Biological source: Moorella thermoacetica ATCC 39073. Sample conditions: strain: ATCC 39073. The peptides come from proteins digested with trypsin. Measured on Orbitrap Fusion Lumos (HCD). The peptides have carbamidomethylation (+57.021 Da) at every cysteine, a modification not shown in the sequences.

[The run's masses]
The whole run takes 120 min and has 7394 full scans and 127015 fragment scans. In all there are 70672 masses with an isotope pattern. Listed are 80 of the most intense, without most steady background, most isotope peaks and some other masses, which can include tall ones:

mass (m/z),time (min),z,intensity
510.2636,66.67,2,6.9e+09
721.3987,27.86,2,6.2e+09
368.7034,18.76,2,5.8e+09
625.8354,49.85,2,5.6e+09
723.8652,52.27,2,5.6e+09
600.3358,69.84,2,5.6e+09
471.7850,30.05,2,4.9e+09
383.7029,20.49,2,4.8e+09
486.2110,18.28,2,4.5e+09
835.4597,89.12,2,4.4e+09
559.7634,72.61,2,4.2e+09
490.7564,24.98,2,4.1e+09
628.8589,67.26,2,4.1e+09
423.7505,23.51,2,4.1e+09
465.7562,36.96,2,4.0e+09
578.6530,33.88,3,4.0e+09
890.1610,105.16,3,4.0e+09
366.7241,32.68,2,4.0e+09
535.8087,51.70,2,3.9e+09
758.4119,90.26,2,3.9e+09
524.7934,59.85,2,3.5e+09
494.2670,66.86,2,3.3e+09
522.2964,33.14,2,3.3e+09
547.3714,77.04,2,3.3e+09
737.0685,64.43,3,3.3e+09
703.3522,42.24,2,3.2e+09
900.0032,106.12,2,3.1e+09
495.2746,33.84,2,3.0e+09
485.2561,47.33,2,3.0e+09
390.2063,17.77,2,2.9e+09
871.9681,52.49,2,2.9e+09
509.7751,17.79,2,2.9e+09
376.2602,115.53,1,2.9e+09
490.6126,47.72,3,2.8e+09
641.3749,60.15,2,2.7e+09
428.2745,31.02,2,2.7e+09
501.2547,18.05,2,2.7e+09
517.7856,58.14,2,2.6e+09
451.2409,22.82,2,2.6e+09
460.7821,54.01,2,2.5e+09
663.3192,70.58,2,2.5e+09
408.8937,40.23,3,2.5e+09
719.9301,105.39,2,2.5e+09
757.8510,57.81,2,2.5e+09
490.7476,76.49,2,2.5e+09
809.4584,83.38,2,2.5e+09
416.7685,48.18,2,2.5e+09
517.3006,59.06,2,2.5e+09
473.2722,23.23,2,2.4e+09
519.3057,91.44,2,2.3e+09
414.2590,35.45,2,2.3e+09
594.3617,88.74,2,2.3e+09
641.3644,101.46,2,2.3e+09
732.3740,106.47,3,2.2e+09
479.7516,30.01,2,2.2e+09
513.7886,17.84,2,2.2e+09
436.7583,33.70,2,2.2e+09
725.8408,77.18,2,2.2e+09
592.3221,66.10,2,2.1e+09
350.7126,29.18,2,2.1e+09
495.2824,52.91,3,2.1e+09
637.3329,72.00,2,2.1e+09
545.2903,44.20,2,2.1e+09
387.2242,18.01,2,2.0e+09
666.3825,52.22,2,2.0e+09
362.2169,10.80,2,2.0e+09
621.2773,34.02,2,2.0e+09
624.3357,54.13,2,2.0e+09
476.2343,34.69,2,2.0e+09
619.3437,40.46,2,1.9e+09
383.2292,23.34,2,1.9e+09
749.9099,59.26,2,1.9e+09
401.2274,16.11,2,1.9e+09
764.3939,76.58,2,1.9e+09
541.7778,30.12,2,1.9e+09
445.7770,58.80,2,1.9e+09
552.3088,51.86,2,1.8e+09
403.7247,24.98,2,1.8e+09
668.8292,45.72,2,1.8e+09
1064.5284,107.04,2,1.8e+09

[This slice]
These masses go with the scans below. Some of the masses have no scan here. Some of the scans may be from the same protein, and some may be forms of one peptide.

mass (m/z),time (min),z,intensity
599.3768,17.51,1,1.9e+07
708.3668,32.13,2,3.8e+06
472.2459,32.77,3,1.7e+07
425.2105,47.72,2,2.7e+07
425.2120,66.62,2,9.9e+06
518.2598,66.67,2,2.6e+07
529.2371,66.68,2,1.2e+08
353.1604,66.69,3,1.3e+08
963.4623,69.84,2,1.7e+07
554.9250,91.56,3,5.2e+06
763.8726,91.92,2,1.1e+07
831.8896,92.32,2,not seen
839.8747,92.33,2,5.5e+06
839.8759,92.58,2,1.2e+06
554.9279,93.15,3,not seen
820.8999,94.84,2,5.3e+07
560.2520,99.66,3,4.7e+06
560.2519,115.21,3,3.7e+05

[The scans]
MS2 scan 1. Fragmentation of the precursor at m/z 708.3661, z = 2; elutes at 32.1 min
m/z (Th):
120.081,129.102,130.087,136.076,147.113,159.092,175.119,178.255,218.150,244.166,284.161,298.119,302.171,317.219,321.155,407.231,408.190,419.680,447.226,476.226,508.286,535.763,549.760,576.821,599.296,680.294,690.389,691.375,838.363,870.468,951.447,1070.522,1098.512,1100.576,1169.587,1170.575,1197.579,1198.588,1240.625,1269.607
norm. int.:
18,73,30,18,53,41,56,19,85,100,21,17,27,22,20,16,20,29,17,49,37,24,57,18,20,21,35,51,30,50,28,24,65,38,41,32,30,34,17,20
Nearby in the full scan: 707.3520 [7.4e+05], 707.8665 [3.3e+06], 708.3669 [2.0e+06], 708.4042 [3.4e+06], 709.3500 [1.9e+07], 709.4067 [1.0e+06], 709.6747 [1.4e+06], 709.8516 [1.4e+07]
Best candidate: WQHDRDLFVAK as its M+1 isotope
Confidence in the match: 99%
Runners-up: none in contention
Matched peaks: 120.081 imm F, 129.102 y1-H2O, 130.087 y1-NH3, 147.113 y1, 159.092 imm W, 218.150 y2, 298.119 b2-NH3, 317.219 y3, 419.680 b6²⁺, 476.226 b7²⁺, 549.760 b8²⁺, 599.296 b9²⁺, 838.363 b6, 951.447 b7, 1070.522 a8, 1098.512 b8, 1100.576 y9, 1169.587 a9, 1197.579 b9, 1198.588 b9 M+1

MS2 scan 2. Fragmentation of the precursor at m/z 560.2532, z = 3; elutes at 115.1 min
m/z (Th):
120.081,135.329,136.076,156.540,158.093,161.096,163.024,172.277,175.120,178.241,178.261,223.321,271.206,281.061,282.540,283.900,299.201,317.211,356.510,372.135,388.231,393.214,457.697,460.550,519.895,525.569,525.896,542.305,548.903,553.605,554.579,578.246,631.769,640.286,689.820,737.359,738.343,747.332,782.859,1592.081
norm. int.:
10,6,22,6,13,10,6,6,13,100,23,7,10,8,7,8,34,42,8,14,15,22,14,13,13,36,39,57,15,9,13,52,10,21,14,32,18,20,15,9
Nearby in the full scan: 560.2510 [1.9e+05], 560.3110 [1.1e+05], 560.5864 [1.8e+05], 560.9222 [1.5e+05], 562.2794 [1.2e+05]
Best candidate: NADVDLYISFDNVR and a potassium ion in place of a proton (+37.956 Da), position not fixed by the fragments
Confidence in the match: 90%
Runners-up: none in contention
Matched peaks: 120.081 imm F, 136.076 imm Y, 158.093 a2, 175.120 y1, 388.231 y3, 554.579 parent-NH3³⁺, 640.286 y10²⁺, 689.820 y11²⁺, 737.359 y6, 747.332 y12²⁺, 782.859 y13²⁺

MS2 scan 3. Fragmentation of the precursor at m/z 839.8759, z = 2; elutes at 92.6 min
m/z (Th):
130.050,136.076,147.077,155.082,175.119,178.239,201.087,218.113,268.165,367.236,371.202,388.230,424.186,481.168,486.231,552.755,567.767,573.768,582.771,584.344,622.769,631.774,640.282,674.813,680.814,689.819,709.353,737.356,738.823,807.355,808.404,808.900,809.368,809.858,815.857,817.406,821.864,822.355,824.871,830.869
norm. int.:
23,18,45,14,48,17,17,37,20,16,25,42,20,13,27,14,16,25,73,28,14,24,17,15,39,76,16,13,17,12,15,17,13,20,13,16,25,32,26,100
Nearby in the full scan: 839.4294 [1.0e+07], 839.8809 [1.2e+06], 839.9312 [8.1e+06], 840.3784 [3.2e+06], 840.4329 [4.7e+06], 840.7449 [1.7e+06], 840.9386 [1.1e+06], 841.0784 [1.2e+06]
Best candidate: no confident match

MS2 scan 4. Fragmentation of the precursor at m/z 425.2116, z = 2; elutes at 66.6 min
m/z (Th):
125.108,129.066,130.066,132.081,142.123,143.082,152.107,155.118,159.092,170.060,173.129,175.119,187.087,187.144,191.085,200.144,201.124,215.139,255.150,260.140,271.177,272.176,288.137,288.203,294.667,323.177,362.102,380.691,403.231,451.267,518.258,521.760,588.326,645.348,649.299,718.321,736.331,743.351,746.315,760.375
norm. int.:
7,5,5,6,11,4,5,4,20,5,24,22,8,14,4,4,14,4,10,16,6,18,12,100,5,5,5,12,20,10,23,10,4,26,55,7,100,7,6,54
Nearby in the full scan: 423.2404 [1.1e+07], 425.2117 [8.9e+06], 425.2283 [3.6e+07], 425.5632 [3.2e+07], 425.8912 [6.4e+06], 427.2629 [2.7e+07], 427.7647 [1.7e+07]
Best candidate: LSMDDLR
Confidence in the match: 99%
Runners-up: none in contention
Matched peaks: 173.129 a2, 175.119 y1, 201.124 b2, 271.177 y2-NH3, 288.203 y2, 362.102 internal-MDD, 403.231 y3, 518.258 y4, 649.299 y5, 718.321 y6-H2O, 736.331 y6

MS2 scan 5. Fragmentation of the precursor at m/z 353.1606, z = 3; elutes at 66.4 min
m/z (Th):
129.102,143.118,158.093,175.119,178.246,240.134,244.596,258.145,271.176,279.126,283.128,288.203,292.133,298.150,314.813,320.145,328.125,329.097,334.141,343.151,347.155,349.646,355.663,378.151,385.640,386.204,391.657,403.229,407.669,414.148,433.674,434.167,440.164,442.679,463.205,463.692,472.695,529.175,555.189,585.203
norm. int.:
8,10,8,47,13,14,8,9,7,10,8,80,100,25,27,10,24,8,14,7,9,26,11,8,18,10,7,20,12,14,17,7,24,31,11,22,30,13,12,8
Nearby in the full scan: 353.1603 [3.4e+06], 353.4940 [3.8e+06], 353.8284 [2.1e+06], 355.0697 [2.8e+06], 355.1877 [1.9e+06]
Relative to scan 4, this peptide measures about 208.05 Da heavier. Recurring here: scan 4's y1, y2 and y3.
Best candidate: IGLSMDDLR + a calcium ion in place of two protons (+37.947 Da) (site open)
Confidence in the match: 90%
Runners-up: none in contention
Matched peaks: 143.118 a2, 158.093 y1-NH3, 175.119 y1, 240.134 internal-GLS-H2O, 258.145 internal-GLS, 271.176 y2-NH3, 288.203 y2, 347.155 parent-H2O³⁺, 386.204 y3-NH3, 403.229 y3, 463.692 y8-H2O²⁺, 472.695 y8²⁺

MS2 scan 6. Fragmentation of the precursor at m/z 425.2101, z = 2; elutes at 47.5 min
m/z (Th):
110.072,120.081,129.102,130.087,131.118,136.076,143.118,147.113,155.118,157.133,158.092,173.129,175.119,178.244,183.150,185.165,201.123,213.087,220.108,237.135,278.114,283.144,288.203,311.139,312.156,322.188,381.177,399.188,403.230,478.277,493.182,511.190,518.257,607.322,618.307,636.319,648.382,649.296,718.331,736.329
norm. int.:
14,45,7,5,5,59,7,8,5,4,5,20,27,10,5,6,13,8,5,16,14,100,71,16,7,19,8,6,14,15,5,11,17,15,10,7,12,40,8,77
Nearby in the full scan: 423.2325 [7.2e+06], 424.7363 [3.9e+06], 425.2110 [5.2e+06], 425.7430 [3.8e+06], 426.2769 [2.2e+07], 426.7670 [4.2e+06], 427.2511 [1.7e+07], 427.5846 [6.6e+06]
Same precursor as scan 4, but 19 min earlier. The peaks in common include that scan's b2, y1, y2, y3, y4, y5 and y6.
Best candidate: LSMDDLR
Confidence in the match: 99%
Runners-up: none in contention
Matched peaks: 158.092 y1-NH3, 173.129 a2, 175.119 y1, 201.123 b2, 288.203 y2, 403.230 y3, 518.257 y4, 649.296 y5, 736.329 y6

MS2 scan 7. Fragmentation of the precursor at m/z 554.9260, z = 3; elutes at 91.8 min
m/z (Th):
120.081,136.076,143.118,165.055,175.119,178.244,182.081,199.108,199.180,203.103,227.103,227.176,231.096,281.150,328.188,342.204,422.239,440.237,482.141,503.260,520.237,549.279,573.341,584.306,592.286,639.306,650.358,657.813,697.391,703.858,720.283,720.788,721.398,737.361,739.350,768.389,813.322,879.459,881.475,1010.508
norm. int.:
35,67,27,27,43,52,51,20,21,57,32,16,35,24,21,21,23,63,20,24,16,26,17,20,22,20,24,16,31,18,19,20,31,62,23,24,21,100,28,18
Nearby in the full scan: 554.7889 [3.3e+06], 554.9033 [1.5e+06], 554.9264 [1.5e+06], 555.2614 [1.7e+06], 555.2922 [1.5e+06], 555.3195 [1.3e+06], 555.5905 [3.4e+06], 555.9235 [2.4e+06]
Best candidate: NADVDLYISFDNVR and a sodium ion in place of a proton (+21.982 Da), position not fixed by the fragments
Confidence in the match: 35%
Runners-up: something else - 65%
Matched peaks: 120.081 imm F, 136.076 imm Y, 175.119 y1, 503.260 y4, 737.361 y6, 739.350 y12²⁺

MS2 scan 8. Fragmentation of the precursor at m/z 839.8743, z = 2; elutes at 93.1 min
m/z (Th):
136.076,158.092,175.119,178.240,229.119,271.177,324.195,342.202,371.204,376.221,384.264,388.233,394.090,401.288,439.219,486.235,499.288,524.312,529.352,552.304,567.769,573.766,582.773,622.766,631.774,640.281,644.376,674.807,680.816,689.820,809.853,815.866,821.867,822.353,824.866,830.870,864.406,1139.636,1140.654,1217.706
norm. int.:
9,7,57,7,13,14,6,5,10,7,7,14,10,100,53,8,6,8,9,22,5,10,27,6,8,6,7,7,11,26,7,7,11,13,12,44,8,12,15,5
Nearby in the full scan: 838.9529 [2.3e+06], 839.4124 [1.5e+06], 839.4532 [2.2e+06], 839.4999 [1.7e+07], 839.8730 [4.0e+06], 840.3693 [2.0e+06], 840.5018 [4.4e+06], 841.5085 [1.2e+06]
Best candidate: NADVDLYISFDNVR with a calcium ion in place of two protons (+37.947 Da) (unlocalised)
Confidence in the match: 25%
Runners-up: something else - 75%
Matched peaks: 136.076 imm Y, 158.092 a2, 175.119 y1, 371.204 y3-NH3, 388.233 y3, 486.235 y4-NH3, 631.774 y10-NH3²⁺, 640.281 y10²⁺, 680.816 y11-H2O²⁺, 689.820 y11²⁺, 830.870 parent-H2O²⁺

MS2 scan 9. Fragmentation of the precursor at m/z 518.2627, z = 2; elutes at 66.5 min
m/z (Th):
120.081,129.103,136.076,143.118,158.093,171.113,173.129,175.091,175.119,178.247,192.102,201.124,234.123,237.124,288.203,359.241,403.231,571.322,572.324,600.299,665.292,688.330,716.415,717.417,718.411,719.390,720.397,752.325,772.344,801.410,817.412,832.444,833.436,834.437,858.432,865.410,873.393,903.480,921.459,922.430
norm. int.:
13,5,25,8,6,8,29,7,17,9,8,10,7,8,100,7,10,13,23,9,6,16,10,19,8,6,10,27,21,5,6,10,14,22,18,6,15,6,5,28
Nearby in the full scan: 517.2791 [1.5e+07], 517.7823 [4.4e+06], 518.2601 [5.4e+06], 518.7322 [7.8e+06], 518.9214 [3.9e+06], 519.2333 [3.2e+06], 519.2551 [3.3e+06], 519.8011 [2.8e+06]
Relative to scan 5, this peptide measures about 21.95 Da lighter. The peaks in common include that scan's y1, y2 and y3.
Best candidate: IGLSM[+15.9949]DDLR
Confidence in the match: 99%
Runners-up: none in contention
Matched peaks: 143.118 a2, 158.093 y1-NH3, 171.113 b2, 175.119 y1, 288.203 y2, 403.231 y3, 665.292 y5, 688.330 y6-CH4SO, 752.325 y6, 801.410 y7-CH4SO, 858.432 y8-CH4SO, 865.410 y7, 922.430 y8

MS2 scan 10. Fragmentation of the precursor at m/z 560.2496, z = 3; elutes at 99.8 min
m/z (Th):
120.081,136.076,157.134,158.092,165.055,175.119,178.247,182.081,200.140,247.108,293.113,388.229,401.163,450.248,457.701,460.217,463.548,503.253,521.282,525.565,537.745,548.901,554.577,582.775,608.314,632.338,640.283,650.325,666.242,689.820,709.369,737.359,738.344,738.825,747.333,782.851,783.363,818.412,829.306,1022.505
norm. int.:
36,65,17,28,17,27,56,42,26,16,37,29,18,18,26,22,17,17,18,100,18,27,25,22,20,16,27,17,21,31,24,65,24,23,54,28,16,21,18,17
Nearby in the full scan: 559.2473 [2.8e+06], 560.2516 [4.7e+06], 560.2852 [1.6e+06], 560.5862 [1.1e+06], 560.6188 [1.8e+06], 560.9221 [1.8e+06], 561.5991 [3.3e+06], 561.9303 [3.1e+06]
Same precursor as scan 2, but 15 min earlier. A modification may sit on another residue here, which would move the fragments between the two sites. Recurring here: that scan's y1, y3, y6, y10²⁺, y11²⁺, y12²⁺ and y13²⁺.
Best candidate: NADVDLYISFDNVR with a calcium ion in place of two protons (+37.947 Da) (unlocalised)
Confidence in the match: 90%
Runners-up: none in contention
Matched peaks: 120.081 imm F, 136.076 imm Y, 158.092 a2, 175.119 y1, 388.229 y3, 460.217 y11³⁺, 503.253 y4, 554.577 parent-NH3³⁺, 640.283 y10²⁺, 650.325 y5, 666.242 b6, 689.820 y11²⁺, 737.359 y6, 738.825 y12-NH3²⁺, 747.333 y12²⁺, 782.851 y13²⁺, 829.306 b7

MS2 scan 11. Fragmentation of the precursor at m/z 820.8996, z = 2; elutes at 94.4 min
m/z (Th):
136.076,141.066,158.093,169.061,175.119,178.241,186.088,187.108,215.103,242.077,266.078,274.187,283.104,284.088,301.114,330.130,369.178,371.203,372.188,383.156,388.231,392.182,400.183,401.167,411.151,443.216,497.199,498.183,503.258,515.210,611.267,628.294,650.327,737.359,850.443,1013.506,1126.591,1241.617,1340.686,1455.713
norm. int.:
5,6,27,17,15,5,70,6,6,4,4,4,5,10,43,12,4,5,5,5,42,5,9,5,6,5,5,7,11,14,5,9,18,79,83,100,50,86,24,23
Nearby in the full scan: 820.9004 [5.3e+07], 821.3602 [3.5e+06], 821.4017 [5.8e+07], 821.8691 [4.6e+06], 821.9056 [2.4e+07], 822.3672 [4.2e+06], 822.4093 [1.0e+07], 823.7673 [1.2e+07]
Relative to scan 10, the neutral mass is about 37.94 Da lighter. Shared peaks include scan 10's y1, y3, y4, y5 and y6. Shifted by that mass: scan 10's b6 to 628.294.
Best candidate: NADVDLYISFDNVR
Confidence in the match: 99%
Runners-up: none in contention
Matched peaks: 136.076 imm Y, 158.093 a2, 169.061 b2-NH3, 175.119 y1, 186.088 b2, 187.108 internal-DV-CO, 215.103 internal-DV, 274.187 y2, 283.104 b3-H2O, 284.088 b3-NH3, 301.114 b3, 330.130 internal-DVD, 371.203 y3-NH3, 372.188 a4, 383.156 b4-NH3, 388.231 y3, 392.182 internal-DLY, 400.183 b4, 401.167 internal-ADVD, 443.216 internal-DVDL, 497.199 b5-H2O, 498.183 b5-NH3, 503.258 y4, 515.210 b5, 611.267 b6-NH3, 628.294 b6, 650.327 y5, 737.359 y6, 850.443 y7, 1013.506 y8, 1126.591 y9, 1241.617 y10, 1340.686 y11, 1455.713 y12

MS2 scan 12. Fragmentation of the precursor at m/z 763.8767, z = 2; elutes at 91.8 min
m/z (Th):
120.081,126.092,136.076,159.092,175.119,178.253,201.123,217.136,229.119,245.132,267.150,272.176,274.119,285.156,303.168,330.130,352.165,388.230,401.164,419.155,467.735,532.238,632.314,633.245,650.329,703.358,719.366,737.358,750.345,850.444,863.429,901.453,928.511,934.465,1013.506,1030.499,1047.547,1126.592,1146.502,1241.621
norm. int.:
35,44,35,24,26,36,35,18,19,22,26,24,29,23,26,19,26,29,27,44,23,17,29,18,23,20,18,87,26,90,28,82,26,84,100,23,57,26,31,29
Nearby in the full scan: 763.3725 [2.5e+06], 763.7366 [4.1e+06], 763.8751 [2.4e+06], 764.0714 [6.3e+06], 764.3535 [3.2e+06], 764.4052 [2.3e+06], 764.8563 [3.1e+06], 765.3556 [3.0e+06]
Against scan 11, this peptide measures about 114.05 Da lighter. Shared peaks include that scan's y1, y3, y5, y6, y7, y8, y9 and y10. Shifted by that mass: that scan's b5 to 401.164 (b4 here).
Best candidate: ADVDLYISFDNVR
Confidence in the match: 99%
Runners-up: none in contention
Matched peaks: 120.081 imm F, 136.076 imm Y, 175.119 y1, 330.130 internal-DVD, 388.230 y3, 401.164 b4, 632.314 y5-H2O, 650.329 y5, 737.358 y6, 850.444 y7, 1013.506 y8, 1126.592 y9, 1241.621 y10

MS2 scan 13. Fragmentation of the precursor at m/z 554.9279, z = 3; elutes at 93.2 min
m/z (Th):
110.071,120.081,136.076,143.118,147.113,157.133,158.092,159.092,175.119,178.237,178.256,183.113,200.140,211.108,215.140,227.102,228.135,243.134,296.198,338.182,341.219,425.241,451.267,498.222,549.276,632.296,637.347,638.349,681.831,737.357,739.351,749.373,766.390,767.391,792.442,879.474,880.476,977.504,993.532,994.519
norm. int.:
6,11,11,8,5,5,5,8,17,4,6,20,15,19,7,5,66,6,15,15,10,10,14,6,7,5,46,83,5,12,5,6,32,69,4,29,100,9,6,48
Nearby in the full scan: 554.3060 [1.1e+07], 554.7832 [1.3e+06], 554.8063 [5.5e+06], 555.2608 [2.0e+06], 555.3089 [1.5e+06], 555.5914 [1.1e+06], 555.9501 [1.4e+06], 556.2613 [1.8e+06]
Best candidate: NADVDLYISFDNVR and a sodium ion in place of a proton (+21.982 Da), position not fixed by the fragments
Confidence in the match: 40%
Runners-up: something else - 60%
Matched peaks: 120.081 imm F, 136.076 imm Y, 158.092 a2, 175.119 y1, 632.296 y10²⁺, 681.831 y11²⁺, 737.357 y6, 739.351 y12²⁺

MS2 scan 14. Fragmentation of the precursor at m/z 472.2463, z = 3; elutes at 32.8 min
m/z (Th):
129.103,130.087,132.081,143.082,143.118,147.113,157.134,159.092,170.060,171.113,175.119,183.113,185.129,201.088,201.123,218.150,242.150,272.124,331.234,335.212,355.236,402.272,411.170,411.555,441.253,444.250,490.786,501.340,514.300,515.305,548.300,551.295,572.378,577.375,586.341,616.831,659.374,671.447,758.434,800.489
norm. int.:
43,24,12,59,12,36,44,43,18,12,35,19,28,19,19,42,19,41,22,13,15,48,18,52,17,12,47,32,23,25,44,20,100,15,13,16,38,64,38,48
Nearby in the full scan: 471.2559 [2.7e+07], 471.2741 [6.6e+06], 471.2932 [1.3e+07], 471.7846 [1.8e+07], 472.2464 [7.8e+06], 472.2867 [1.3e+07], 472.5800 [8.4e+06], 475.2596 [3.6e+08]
Best candidate: WQHDRDLFVAK
Confidence in the match: 80%
Runners-up: something else - 20%
Matched peaks: 129.103 y1-H2O, 130.087 y1-NH3, 147.113 y1, 159.092 imm W, 201.123 y2-NH3, 218.150 y2, 411.170 b6-NH3²⁺, 577.375 y5
Likely also present: AAEVAVALAK [z=2] - 143.082 b2, 272.124 b3, 331.234 y3, 402.272 y4, 501.340 y5, 572.378 y6, 671.447 y7, 800.489 y8

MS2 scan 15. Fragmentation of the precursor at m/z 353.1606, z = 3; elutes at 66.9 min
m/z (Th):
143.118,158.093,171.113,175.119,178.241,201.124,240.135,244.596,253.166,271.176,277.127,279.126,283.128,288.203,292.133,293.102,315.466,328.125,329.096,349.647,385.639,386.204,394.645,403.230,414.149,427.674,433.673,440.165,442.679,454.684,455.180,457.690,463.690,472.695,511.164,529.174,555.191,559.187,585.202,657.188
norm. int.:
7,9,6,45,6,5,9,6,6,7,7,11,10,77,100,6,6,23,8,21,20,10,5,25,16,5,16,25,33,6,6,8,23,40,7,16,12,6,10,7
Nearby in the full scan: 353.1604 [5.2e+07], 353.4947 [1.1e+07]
The same precursor as scan 5 and at about the same time. Shared peaks include that scan's y1, y2, y3 and y8²⁺.
Best candidate: IGLSMDDLR, carrying a calcium ion in place of two protons (+37.947 Da) at an undetermined site
Confidence in the match: 90%
Runners-up: none in contention
Matched peaks: 143.118 a2, 158.093 y1-NH3, 171.113 b2, 175.119 y1, 271.176 y2-NH3, 288.203 y2, 315.466 y8³⁺, 386.204 y3-NH3, 403.230 y3, 463.690 y8-H2O²⁺, 472.695 y8²⁺

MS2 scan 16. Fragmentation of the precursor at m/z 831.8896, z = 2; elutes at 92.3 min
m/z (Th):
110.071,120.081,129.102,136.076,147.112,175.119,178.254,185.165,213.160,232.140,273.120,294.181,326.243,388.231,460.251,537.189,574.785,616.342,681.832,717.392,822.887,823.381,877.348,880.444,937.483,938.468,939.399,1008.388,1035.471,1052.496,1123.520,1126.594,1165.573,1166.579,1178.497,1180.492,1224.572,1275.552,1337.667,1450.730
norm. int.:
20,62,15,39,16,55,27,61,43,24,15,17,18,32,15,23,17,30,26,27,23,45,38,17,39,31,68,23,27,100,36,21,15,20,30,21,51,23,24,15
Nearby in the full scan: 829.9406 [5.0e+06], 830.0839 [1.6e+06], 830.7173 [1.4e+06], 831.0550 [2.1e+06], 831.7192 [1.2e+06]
Best candidate: no reliable match

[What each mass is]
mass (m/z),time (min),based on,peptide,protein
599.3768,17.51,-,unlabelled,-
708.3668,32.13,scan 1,WQHDRDLFVAK as its M+1 isotope,D-xylose-binding periplasmic protein (Q2RGX1)
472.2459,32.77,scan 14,WQHDRDLFVAK (uncertain),"D-xylose-binding periplasmic protein (Q2RGX1), if the peptide is right"
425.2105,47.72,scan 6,LSMDDLR,D-xylose-binding periplasmic protein (Q2RGX1)
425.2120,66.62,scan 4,LSMDDLR,D-xylose-binding periplasmic protein (Q2RGX1)
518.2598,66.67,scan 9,IGLSM[+15.9949]DDLR,D-xylose-binding periplasmic protein (Q2RGX1)
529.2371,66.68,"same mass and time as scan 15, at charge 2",IGLSMDDLR with a calcium ion in place of two protons (+37.947 Da) (unlocalised),D-xylose-binding periplasmic protein (Q2RGX1)
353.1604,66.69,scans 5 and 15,"IGLSMDDLR and a calcium ion in place of two protons (+37.947 Da), position not fixed by the fragments",D-xylose-binding periplasmic protein (Q2RGX1)
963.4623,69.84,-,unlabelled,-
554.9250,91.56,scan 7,"NADVDLYISFDNVR plus a sodium ion in place of a proton (+21.982 Da), site not determined (only a guess)","D-xylose-binding periplasmic protein (Q2RGX1), if the peptide is right"
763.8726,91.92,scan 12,ADVDLYISFDNVR,D-xylose-binding periplasmic protein (Q2RGX1)
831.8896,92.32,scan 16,unlabelled,-
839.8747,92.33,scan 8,"NADVDLYISFDNVR and a calcium ion in place of two protons (+37.947 Da), position not fixed by the fragments (only a guess)","D-xylose-binding periplasmic protein (Q2RGX1), if the peptide is right"
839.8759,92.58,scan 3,unlabelled,-
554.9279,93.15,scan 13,NADVDLYISFDNVR with a sodium ion in place of a proton (+21.982 Da); the site is not settled (only a guess),"D-xylose-binding periplasmic protein (Q2RGX1), if the peptide is right"
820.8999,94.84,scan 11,NADVDLYISFDNVR,D-xylose-binding periplasmic protein (Q2RGX1)
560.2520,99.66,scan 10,"NADVDLYISFDNVR plus a calcium ion in place of two protons (+37.947 Da), site not determined",D-xylose-binding periplasmic protein (Q2RGX1)
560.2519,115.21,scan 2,"NADVDLYISFDNVR plus a potassium ion in place of a proton (+37.956 Da), site not determined",D-xylose-binding periplasmic protein (Q2RGX1)

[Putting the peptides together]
- Scans 1, 2, 4, 5, 6, 9, 10, 11, 12 and 15: 5 peptides of D-xylose-binding periplasmic protein (Moth_2022, Q2RGX1). These scans cover residues 51-59, 63-73 and 141-154 of its 381 residues. Scans 7, 8, 13 and 14 may belong here too.